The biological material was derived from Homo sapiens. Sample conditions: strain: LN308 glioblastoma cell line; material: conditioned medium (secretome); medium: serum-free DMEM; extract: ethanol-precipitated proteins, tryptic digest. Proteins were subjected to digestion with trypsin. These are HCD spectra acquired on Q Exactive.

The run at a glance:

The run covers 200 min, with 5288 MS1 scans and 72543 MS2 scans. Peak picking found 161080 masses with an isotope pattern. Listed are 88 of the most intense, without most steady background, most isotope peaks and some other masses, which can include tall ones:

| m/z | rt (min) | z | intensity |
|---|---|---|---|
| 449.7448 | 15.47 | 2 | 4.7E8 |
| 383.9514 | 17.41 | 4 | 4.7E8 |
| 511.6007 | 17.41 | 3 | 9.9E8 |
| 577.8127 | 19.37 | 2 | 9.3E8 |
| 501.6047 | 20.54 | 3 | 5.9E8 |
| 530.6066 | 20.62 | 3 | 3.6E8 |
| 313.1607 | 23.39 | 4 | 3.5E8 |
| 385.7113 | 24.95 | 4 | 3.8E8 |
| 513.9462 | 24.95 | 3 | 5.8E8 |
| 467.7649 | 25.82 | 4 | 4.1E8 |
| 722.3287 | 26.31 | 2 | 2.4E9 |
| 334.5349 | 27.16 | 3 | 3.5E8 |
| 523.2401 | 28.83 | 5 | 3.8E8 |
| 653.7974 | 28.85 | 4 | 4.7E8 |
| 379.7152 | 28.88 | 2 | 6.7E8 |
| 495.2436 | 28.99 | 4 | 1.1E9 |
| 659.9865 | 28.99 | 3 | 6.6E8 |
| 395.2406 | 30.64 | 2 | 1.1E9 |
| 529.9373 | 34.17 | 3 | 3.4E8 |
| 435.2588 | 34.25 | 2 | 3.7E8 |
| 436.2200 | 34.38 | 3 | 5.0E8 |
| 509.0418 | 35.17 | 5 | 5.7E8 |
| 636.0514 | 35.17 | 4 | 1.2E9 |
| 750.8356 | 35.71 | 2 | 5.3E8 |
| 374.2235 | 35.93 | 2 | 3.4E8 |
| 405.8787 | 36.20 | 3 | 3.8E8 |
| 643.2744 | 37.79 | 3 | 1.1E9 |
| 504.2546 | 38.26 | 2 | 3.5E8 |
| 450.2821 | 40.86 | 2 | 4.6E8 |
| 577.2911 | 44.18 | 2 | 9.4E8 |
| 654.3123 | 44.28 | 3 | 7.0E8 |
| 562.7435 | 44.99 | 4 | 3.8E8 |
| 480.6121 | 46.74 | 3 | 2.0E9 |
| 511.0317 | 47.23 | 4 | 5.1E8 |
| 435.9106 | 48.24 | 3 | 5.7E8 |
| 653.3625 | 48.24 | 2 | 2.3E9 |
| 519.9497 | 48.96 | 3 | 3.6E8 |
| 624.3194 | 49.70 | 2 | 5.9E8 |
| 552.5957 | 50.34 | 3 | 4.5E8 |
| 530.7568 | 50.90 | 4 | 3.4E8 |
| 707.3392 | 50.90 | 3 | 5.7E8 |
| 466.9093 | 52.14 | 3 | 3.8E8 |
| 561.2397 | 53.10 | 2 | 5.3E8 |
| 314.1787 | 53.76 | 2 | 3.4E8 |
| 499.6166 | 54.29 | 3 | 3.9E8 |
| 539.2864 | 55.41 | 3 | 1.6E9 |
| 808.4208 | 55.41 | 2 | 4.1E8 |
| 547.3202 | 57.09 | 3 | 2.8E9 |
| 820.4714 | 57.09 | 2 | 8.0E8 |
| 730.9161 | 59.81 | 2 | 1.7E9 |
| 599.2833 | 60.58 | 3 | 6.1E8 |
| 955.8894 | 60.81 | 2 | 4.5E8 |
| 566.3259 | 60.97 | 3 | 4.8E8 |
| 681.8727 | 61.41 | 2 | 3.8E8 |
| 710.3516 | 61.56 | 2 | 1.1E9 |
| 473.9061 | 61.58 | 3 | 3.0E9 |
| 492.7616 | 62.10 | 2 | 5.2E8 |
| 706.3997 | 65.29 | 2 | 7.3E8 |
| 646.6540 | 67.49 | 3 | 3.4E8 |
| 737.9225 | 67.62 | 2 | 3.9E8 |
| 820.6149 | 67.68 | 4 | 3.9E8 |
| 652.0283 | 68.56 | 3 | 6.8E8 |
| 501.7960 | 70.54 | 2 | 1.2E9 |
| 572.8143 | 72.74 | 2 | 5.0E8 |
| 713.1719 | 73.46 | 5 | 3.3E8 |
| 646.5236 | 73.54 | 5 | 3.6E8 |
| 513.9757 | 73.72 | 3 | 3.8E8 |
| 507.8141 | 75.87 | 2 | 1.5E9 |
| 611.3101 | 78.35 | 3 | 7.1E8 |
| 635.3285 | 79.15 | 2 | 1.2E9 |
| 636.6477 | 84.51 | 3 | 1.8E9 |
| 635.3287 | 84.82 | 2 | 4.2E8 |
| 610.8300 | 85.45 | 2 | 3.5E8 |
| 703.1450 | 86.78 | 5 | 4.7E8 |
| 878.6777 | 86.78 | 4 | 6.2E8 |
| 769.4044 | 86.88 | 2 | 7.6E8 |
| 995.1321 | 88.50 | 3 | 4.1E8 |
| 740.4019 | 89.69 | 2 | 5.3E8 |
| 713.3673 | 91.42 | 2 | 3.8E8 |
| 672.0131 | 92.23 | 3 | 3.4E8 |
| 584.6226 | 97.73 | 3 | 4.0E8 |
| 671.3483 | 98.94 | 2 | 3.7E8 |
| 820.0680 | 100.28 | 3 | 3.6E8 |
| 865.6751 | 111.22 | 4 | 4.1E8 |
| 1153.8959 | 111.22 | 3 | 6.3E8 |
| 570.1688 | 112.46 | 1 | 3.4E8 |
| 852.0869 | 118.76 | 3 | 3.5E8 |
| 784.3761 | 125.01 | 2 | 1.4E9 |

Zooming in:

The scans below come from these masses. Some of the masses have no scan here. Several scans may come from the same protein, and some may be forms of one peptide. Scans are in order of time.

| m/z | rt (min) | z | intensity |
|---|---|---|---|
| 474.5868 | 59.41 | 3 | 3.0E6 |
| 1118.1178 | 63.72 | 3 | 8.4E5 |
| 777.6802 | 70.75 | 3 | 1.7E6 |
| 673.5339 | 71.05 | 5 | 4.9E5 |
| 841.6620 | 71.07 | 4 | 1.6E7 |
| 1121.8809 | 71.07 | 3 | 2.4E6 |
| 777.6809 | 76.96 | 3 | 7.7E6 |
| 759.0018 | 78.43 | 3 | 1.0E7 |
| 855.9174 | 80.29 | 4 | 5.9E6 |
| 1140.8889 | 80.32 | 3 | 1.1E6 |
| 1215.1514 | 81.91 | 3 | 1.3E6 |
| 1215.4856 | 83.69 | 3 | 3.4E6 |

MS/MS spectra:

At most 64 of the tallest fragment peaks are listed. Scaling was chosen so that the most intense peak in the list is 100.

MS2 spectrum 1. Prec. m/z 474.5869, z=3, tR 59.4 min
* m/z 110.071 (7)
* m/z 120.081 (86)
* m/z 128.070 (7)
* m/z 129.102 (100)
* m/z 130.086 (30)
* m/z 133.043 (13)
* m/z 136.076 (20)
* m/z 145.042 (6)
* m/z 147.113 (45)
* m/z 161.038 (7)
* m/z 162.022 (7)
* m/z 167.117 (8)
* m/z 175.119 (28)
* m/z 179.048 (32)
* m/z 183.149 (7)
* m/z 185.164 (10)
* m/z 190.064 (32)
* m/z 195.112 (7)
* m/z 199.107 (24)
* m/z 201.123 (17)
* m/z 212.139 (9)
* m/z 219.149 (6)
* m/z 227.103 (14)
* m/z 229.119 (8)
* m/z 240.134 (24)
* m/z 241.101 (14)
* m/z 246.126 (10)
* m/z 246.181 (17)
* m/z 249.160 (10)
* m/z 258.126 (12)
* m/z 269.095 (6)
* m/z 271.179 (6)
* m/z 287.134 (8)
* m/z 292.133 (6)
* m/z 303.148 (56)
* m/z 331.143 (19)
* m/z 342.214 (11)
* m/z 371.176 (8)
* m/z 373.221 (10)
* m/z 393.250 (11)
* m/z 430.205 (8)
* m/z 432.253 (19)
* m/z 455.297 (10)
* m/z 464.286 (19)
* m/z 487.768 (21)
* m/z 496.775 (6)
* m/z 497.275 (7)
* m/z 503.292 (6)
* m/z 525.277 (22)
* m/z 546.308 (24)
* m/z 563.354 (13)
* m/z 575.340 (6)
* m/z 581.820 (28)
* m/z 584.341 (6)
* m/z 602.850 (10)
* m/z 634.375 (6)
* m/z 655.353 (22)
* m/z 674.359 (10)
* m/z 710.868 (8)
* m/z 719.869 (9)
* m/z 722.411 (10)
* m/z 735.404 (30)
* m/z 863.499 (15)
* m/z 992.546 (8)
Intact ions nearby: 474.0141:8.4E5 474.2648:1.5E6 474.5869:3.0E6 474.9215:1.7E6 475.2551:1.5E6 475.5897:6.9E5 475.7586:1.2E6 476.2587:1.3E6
Annotated peaks:
mz,ion
120.08,F immonium
129.10,y1-18
130.09,y1-17
133.04,C(cam) immonium
147.11,y1
190.06,a1
201.12,int(VE-28)
229.12,int(VE)
246.18,y2
303.15,a2
331.14,b2
393.25,y3
432.25,y8^2+
464.29,y4
487.77,y9-18^2+
496.78,y9^2+
497.28,y9^2+ iso1
546.31,y10^2+
563.35,y5
602.85,y11^2+
735.40,y7
863.50,y8
992.55,y9
Peptide call: [Carbamidomethyl]-C[Carbamidomethyl]LVEKGDVAFVK [75%]; alternatively none of these [25%]
Protein: Serotransferrin (TF, Q29443, Bos taurus), a common contaminant, if the peptide is right

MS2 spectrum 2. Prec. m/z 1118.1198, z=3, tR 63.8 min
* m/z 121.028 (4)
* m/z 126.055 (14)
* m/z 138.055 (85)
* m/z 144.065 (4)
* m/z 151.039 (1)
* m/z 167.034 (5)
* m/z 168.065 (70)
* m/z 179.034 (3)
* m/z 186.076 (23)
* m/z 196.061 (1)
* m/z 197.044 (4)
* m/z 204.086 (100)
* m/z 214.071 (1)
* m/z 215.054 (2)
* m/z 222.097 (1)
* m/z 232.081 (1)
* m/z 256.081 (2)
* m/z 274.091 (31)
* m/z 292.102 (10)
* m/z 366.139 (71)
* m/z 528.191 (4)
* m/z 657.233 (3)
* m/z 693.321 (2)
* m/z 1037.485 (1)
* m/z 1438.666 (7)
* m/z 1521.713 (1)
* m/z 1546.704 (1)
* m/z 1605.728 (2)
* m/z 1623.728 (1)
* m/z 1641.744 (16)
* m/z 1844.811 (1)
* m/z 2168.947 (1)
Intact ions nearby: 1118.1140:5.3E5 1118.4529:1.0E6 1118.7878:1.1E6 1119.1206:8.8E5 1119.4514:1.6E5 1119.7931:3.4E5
Annotated peaks: none
Peptide call: unknown

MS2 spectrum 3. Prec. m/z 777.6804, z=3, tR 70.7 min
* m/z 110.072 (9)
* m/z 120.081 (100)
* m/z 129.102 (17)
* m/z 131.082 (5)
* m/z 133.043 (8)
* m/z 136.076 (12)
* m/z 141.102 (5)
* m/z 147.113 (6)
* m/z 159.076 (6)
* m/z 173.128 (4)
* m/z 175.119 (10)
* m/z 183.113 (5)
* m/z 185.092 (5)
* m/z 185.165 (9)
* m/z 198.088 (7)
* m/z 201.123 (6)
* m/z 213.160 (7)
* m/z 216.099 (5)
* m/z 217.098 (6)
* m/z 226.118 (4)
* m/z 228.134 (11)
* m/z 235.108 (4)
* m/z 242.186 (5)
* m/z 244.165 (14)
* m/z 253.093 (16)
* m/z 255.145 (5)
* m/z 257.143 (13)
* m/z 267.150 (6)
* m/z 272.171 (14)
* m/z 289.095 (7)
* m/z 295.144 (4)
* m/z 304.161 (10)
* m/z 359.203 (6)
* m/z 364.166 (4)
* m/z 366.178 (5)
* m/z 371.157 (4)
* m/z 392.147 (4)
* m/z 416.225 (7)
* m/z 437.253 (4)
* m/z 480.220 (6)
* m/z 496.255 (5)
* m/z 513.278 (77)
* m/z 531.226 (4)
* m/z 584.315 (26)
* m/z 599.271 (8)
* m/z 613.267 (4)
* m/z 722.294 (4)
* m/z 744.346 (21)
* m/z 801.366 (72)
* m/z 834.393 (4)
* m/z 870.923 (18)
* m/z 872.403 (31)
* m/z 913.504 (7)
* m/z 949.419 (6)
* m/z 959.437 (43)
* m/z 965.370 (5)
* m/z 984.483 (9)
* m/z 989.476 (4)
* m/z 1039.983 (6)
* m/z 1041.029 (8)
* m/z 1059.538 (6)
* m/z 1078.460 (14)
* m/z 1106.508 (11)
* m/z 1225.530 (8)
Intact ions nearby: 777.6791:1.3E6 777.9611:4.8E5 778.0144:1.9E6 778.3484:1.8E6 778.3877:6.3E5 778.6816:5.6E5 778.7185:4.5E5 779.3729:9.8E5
Annotated peaks:
mz,ion
120.08,F immonium
131.08,int(SA-28)
133.04,C(cam) immonium
159.08,int(SA)
175.12,y1
185.09,int(SP)
198.09,int(SAG-18)
216.10,int(SAG)
217.10,int(FS-18)
226.12,int(APG)
228.13,b2
235.11,int(FS)
255.15,y2-17
257.14,y5^2+
267.15,int(FF-28)
272.17,y2
289.10,int(AGC[Carbamidomethyl])
295.14,int(FF)
359.20,y3
364.17,y7-17^2+
392.15,int(FDE)
416.23,y4
480.22,y10^2+
496.26,y5-17
513.28,y5
531.23,b8-17^2+
584.32,y6
613.27,b9^2+
744.35,y7
801.37,y8
834.39,b6
872.40,y9
949.42,b7
959.44,y10
1078.46,b8
1106.51,y11
1225.53,b9
Peptide call: INNC[Carbamidomethyl]K[Carbamidomethyl]FDEFFSAGC[Carbamidomethyl]APGSPR [45%]; alternatively [Carbamidomethyl]-INNC[Carbamidomethyl]KFDEFFSAGC[Carbamidomethyl]APGSPR [25%]; alternatively none of these [30%]
Protein: Serotransferrin (TF, Q29443, Bos taurus), a common contaminant, if the peptide is right

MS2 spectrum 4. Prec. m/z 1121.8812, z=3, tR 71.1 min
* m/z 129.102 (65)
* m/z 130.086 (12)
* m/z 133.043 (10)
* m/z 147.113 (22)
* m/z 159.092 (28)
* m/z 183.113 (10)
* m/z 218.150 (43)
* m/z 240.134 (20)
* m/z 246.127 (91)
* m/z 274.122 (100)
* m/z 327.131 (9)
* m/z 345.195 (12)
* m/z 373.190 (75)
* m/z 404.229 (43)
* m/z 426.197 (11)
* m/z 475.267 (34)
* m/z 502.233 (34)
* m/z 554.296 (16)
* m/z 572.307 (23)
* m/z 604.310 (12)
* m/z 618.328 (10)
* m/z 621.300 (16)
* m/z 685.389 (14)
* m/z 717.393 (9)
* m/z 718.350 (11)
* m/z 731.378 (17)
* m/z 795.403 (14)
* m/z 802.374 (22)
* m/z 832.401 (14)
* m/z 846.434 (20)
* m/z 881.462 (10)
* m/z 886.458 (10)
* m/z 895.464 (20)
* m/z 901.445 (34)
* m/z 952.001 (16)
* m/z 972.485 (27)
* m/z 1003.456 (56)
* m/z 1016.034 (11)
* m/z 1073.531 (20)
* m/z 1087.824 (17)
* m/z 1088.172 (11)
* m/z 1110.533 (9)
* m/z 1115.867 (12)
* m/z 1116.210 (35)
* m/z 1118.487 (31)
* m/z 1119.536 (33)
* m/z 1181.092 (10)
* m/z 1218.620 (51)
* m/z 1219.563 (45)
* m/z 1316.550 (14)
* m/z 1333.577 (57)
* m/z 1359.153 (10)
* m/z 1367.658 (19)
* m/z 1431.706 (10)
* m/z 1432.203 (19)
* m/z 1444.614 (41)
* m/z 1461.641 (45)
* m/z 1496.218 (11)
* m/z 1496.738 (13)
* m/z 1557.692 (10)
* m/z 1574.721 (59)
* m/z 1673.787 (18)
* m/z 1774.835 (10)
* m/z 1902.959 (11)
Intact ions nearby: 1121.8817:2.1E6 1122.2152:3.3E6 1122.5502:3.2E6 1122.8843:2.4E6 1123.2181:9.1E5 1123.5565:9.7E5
Annotated peaks:
mz,ion
129.10,y1-18
130.09,y1-17
133.04,a1
147.11,y1
159.09,W immonium
218.15,y2
246.13,a2
274.12,b2
345.20,a3
373.19,b3
404.23,y3
475.27,y4
502.23,b4
604.31,y5
718.35,y6
731.38,b13^2+
795.40,b14^2+
802.37,b7
832.40,y7
886.46,b16-18^2+
895.46,b16^2+
901.45,b8
952.00,b17^2+
972.49,b9
1003.46,y9
1016.03,b18^2+
1116.21,p-17^3+
1118.49,y10
1181.09,b21^2+
1218.62,b11
1316.55,y12-17
1333.58,y12
1359.15,y25-17^2+
1367.66,y25^2+
1431.71,y26^2+
1432.20,y26^2+ iso1
1444.61,y13-17
1461.64,y13
1496.22,y27^2+
1557.69,y14-17
1574.72,y14
1673.79,y15
1774.84,y16
Peptide call: C[Carbamidomethyl]LVEKGDVAFVKDQTVIQNTDGNNNEAWAK [99%]
Protein: Serotransferrin (TF, Q29443, Bos taurus), a common contaminant

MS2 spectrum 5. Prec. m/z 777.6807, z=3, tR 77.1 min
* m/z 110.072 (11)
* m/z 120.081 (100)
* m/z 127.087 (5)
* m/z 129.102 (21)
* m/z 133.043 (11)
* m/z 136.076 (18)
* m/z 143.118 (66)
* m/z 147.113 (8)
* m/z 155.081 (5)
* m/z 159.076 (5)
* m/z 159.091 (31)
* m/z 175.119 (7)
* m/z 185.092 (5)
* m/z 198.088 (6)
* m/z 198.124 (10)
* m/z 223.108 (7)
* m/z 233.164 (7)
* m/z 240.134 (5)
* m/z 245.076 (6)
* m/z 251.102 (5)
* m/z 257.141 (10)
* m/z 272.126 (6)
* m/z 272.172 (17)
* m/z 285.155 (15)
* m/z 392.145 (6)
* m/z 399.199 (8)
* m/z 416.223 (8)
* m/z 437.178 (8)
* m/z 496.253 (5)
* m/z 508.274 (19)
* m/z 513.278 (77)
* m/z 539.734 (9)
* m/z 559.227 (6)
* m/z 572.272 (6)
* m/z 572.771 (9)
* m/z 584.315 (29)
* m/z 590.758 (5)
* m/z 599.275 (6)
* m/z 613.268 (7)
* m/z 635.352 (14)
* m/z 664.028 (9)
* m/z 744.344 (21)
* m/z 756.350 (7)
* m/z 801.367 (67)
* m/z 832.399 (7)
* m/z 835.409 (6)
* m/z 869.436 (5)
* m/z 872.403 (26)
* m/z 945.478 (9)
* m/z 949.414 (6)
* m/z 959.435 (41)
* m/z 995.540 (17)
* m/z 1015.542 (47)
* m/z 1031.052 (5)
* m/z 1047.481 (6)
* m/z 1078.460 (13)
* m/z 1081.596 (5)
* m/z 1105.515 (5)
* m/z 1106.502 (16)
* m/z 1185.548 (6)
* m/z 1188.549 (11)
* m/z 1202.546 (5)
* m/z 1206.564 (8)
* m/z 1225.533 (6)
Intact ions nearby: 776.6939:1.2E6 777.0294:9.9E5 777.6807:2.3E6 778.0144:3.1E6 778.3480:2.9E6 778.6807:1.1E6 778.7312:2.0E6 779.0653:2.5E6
Annotated peaks:
mz,ion
120.08,F immonium
127.09,int(PG-28)
133.04,C(cam) immonium
143.12,a1
155.08,int(PG)
159.08,int(SA)
175.12,y1
185.09,int(SP)
245.08,int(DE)
257.14,y5^2+
272.17,y2
285.16,b2
392.15,int(FDE)
399.20,b3
416.22,y4
496.25,y5-17
513.28,y5
539.73,b8^2+
559.23,b4
584.32,y6
613.27,b9^2+
744.34,y7
801.37,y8
872.40,y9
949.41,b7
959.44,y10
1078.46,b8
1106.50,y11
1225.53,b9
Peptide call: [Carbamidomethyl]-INNC[Carbamidomethyl]KFDEFFSAGC[Carbamidomethyl]APGSPR [70%]; alternatively none of these [30%]
Protein: Serotransferrin (TF, Q29443, Bos taurus), a common contaminant, if the peptide is right

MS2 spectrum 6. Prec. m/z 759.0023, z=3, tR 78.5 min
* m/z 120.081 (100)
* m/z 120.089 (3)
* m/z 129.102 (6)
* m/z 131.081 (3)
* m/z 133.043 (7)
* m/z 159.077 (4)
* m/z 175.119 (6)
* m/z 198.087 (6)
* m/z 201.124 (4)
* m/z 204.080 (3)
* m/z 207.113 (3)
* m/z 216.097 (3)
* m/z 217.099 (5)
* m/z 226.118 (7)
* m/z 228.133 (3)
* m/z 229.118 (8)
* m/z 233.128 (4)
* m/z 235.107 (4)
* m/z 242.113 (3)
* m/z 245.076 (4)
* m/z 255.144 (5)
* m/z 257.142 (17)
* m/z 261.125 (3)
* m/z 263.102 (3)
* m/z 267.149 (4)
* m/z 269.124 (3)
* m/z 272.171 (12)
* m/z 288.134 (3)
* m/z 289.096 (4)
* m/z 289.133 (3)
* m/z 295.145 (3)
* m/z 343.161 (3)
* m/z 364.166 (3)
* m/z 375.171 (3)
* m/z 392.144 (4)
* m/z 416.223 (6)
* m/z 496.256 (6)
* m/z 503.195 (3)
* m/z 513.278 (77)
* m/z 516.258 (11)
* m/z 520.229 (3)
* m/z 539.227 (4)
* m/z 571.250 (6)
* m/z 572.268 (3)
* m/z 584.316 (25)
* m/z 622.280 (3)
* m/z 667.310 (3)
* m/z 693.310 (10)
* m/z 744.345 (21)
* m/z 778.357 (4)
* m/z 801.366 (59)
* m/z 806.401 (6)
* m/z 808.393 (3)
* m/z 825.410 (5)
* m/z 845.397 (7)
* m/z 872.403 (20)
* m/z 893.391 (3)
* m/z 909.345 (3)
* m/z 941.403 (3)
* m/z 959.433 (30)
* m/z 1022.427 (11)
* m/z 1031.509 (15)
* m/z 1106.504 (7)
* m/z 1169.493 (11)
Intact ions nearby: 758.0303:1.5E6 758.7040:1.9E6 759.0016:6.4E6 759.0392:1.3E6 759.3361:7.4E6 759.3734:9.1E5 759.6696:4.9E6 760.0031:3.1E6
Annotated peaks:
mz,ion
120.08,F immonium
131.08,int(SA-28)
133.04,C(cam) immonium
159.08,int(SA)
175.12,y1
198.09,int(SAG-18)
201.12,a2
207.11,int(FS-28)
216.10,int(SAG)
217.10,int(FS-18)
226.12,int(APG)
229.12,b2
235.11,int(FS)
242.11,int(PGS)
245.08,int(DE)
255.14,y2-17
257.14,y5^2+
263.10,int(FD)
267.15,int(FF-28)
272.17,y2
289.10,int(AGC[Carbamidomethyl])
289.13,int(C[Carbamidomethyl]K)
295.15,int(FF)
343.16,b3
364.17,y7-17^2+
392.14,int(FDE)
416.22,y4
496.26,y5-17
503.20,b4
513.28,y5
584.32,y6
744.35,y7
778.36,b6
801.37,y8
872.40,y9
959.43,y10
1022.43,b8
1106.50,y11
1169.49,b9
Peptide call: IN[Deamidated]NC[Carbamidomethyl]KFDEFFSAGC[Carbamidomethyl]APGSPR [80%]; alternatively INN[Deamidated]C[Carbamidomethyl]KFDEFFSAGC[Carbamidomethyl]APGSPR [20%]
Protein: Serotransferrin (TF, Q29443, Bos taurus), a common contaminant

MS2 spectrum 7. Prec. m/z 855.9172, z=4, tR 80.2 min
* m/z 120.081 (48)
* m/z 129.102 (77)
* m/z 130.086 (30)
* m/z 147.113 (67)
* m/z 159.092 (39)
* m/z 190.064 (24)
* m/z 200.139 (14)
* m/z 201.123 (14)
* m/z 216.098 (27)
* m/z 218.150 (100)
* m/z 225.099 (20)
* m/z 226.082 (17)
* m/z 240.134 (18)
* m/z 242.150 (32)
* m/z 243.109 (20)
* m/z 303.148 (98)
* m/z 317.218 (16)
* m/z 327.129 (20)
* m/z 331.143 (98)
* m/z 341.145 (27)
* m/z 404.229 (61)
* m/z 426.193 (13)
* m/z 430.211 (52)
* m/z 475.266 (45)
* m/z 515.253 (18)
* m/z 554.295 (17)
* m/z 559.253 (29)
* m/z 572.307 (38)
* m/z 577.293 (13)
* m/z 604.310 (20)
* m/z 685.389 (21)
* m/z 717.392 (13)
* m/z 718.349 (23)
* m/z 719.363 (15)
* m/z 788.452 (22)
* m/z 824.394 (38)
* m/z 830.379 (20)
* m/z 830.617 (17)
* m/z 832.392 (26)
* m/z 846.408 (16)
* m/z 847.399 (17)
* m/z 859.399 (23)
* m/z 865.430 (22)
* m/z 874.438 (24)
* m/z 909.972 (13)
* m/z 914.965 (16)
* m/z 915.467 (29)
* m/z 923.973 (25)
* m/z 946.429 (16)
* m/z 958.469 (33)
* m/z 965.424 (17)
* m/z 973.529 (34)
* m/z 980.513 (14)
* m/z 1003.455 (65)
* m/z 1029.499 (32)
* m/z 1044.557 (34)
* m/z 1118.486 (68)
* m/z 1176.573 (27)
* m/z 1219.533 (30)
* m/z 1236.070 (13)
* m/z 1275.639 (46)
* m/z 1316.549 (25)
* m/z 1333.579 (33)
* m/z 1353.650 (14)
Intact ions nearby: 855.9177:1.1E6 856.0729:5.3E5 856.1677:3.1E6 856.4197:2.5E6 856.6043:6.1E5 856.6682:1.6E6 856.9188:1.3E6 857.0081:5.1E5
Compared with scan 4, the neutral mass is about 57.02 Da heavier. The peaks in common include that scan's y3, y4, y5, y6, y7, y9, y10 and y12. Moved by the same mass: scan 4's b2 to 331.14, b3 to 430.21, b4 to 559.25, b7 to 859.40, b8 to 958.47.
Annotated peaks:
mz,ion
120.08,F immonium
129.10,y1-18
130.09,y1-17
147.11,y1
159.09,W immonium
190.06,a1
200.14,y2-18
201.12,y2-17
216.10,int(NT)
218.15,y2
242.15,int(IQ)
243.11,int(QN)
303.15,a2
331.14,b2
404.23,y3
430.21,b3
475.27,y4
515.25,b9^2+
559.25,b4
604.31,y5
718.35,y6
832.39,y7
859.40,b7
865.43,b15-18^2+
874.44,b15^2+
914.97,b16-18^2+
915.47,b16-17^2+
923.97,b16^2+
946.43,y8
958.47,b8
980.51,b17^2+
1003.46,y9
1029.50,b9
1118.49,y10
1176.57,b10
1219.53,y11
1275.64,b11
1316.55,y12-17
1333.58,y12
Peptide call: [Carbamidomethyl]-C[Carbamidomethyl]LVEKGDVAFVKDQTVIQNTDGNNNEAWAK [75%]; alternatively none of these [25%]
Protein: Serotransferrin (TF, Q29443, Bos taurus), a common contaminant, if the peptide is right

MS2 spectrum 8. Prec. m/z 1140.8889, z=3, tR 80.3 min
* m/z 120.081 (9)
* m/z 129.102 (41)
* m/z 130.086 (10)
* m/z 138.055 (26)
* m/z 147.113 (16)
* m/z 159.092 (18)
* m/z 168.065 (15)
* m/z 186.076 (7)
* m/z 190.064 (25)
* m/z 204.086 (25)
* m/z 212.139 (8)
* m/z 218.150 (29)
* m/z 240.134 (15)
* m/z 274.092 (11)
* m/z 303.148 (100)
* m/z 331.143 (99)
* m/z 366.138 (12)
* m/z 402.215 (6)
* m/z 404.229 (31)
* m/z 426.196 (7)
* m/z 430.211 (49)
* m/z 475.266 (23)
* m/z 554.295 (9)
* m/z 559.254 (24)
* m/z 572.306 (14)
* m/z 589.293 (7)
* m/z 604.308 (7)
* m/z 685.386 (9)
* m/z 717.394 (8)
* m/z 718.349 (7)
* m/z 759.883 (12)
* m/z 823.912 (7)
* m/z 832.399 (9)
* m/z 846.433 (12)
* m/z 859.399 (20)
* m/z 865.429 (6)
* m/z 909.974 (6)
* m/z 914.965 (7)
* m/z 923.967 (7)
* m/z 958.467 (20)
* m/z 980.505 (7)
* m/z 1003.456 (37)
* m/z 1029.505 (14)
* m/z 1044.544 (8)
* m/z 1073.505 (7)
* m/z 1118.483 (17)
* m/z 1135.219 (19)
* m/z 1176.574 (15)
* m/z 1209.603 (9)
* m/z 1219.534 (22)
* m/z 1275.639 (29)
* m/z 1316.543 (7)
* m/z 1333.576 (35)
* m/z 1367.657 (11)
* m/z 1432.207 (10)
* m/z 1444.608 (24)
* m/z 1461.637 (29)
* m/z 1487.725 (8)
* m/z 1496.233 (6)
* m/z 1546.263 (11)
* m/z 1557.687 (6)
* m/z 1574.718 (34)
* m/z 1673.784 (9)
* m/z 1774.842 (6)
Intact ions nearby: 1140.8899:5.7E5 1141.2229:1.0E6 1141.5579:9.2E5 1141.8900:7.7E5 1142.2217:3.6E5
Against scan 4, the neutral mass is about 57.02 Da heavier. Recurring here: scan 4's y10, y12, y13, y14, y15, y16, y25^2+ and y27^2+. Moved by the same mass: scan 4's b2 to 331.14, b3 to 430.21, b4 to 559.25, b7 to 859.40, b8 to 958.47.
Annotated peaks:
mz,ion
120.08,F immonium
129.10,y1-18
130.09,y1-17
147.11,y1
159.09,W immonium
190.06,a1
218.15,y2
303.15,a2
331.14,b2
402.22,a3
404.23,y3
430.21,b3
475.27,y4
559.25,b4
604.31,y5
718.35,y6
759.88,b13^2+
823.91,b14^2+
832.40,y7
859.40,b7
865.43,b15-18^2+
914.97,b16-18^2+
923.97,b16^2+
958.47,b8
980.51,b17^2+
1003.46,y9
1029.51,b9
1044.54,b18^2+
1073.51,y19^2+
1118.48,y10
1135.22,p-17^3+
1176.57,b10
1209.60,b21^2+
1219.53,y11
1275.64,b11
1316.54,y12-17
1333.58,y12
1367.66,y25^2+
1444.61,y13-17
1461.64,y13
1487.73,y27-17^2+
1496.23,y27^2+
1557.69,y14-17
1574.72,y14
1673.78,y15
1774.84,y16
Peptide call: [Carbamidomethyl]-C[Carbamidomethyl]LVEKGDVAFVKDQTVIQNTDGNNNEAWAK [70%]; alternatively none of these [30%]
Protein: Serotransferrin (TF, Q29443, Bos taurus), a common contaminant, if the peptide is right

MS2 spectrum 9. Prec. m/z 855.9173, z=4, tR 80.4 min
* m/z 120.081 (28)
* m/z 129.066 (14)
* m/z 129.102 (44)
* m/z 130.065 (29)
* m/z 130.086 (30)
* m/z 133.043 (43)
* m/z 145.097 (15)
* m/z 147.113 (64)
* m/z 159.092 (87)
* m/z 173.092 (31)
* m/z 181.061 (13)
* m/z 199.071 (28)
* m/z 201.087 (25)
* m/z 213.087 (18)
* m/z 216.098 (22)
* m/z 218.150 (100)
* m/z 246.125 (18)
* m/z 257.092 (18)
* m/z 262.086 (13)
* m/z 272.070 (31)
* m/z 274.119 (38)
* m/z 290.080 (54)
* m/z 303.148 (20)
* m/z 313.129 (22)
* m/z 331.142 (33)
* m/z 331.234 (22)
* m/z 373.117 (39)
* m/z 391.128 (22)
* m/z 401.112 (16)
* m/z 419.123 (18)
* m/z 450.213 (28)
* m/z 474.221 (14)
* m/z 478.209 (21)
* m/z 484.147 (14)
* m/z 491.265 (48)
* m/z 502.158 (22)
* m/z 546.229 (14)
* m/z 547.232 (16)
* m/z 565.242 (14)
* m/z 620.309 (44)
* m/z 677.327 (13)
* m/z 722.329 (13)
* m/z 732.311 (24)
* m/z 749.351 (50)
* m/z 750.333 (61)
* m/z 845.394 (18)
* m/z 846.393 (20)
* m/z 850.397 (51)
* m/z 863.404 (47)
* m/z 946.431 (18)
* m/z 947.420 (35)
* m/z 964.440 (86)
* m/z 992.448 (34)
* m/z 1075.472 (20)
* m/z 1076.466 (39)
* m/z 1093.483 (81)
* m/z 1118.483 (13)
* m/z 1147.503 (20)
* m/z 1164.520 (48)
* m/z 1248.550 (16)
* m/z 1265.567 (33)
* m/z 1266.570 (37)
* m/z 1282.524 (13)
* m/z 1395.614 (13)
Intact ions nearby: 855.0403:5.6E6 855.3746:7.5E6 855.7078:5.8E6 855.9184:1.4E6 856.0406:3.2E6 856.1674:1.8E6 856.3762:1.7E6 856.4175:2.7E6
Annotated peaks: none
Peptide call: none found

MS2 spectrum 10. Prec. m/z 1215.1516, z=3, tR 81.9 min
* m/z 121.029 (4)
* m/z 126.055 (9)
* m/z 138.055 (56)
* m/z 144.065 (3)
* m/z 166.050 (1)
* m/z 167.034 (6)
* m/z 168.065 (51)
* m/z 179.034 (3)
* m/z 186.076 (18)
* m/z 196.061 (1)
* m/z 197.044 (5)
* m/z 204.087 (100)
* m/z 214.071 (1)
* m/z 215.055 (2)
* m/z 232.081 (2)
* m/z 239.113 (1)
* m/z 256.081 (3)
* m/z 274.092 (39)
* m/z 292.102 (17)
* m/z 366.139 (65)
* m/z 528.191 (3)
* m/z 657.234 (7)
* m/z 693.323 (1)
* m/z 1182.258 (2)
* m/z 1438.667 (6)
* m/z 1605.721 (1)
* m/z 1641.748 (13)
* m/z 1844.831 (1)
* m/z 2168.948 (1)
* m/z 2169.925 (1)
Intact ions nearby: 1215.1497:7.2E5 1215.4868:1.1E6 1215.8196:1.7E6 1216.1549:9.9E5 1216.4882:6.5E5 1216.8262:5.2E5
Annotated peaks: none
Peptide call: unknown

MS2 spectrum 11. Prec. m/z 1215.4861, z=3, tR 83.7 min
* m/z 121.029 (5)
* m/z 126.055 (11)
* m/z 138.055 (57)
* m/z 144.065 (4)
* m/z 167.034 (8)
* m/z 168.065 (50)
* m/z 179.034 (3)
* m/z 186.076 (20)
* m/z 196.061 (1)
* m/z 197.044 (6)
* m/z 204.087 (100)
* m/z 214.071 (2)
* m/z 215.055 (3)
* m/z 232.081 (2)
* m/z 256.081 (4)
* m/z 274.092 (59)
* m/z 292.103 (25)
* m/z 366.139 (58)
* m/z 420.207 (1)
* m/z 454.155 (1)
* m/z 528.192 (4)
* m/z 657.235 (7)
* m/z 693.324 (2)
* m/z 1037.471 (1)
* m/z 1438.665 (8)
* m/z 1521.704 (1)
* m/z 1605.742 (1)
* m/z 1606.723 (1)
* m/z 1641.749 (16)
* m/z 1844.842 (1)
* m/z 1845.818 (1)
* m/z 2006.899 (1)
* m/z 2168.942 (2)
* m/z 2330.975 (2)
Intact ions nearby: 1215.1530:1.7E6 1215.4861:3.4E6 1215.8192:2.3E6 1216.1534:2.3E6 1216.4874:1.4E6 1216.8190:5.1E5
Annotated peaks:
mz,ion
138.06,HexNAc fragment
144.07,HexNAc fragment
168.07,HexNAc-2H2O
186.08,HexNAc-H2O
204.09,HexNAc
274.09,NeuAc-H2O
292.10,NeuAc
366.14,HexHexNAc
420.21,y4
528.19,Hex2HexNAc
657.24,HexHexNAcNeuAc
693.32,y6
1037.47,y9
1438.67,Y0
1641.75,Y1
1844.84,Y2
2006.90,Y3
2168.94,Y4
2330.98,Y5
Peptide call: N[Glycan:HexNAc4Hex5NeuAc2]SSLC[Carbamidomethyl]ALC[Carbamidomethyl]IGSEK selected as M+1 [90%]
Protein: Serotransferrin (TF, Q29443, Bos taurus), a common contaminant

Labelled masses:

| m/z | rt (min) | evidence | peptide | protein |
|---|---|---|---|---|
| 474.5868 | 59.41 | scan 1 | [Carbamidomethyl]-C[Carbamidomethyl]LVEKGDVAFVK (uncertain) | TF of Bos taurus, a contaminant, if the peptide is right |
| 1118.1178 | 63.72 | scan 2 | unknown | - |
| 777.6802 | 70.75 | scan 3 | INNC[Carbamidomethyl]K[Carbamidomethyl]FDEFFSAGC[Carbamidomethyl]APGSPR (only a guess) | TF of Bos taurus, a contaminant, if the peptide is right |
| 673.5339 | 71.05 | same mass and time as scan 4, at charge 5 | C[Carbamidomethyl]LVEKGDVAFVKDQTVIQNTDGNNNEAWAK | TF of Bos taurus, a contaminant |
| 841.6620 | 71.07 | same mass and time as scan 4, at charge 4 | C[Carbamidomethyl]LVEKGDVAFVKDQTVIQNTDGNNNEAWAK | TF of Bos taurus, a contaminant |
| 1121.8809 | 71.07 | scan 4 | C[Carbamidomethyl]LVEKGDVAFVKDQTVIQNTDGNNNEAWAK | TF of Bos taurus, a contaminant |
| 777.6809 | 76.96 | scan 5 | [Carbamidomethyl]-INNC[Carbamidomethyl]KFDEFFSAGC[Carbamidomethyl]APGSPR (uncertain) | TF of Bos taurus, a contaminant, if the peptide is right |
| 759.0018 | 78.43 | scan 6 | IN[Deamidated]NC[Carbamidomethyl]KFDEFFSAGC[Carbamidomethyl]APGSPR (site uncertain) | TF of Bos taurus, a contaminant |
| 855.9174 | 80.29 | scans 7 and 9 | [Carbamidomethyl]-C[Carbamidomethyl]LVEKGDVAFVKDQTVIQNTDGNNNEAWAK (uncertain) | TF of Bos taurus, a contaminant, if the peptide is right |
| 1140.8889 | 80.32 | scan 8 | [Carbamidomethyl]-C[Carbamidomethyl]LVEKGDVAFVKDQTVIQNTDGNNNEAWAK (uncertain) | TF of Bos taurus, a contaminant, if the peptide is right |
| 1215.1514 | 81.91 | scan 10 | unknown | - |
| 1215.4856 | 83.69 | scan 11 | N[Glycan:HexNAc4Hex5NeuAc2]SSLC[Carbamidomethyl]ALC[Carbamidomethyl]IGSEK selected as M+1 | TF of Bos taurus, a contaminant |

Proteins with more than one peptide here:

- Scans 4, 6 and 11: 3 peptides of Serotransferrin (TF, Q29443, Bos taurus), a common contaminant. These scans cover residues 494-526 and 549-578 of its 704 residues. Scans 1, 3, 5, 7 and 8 may belong here too.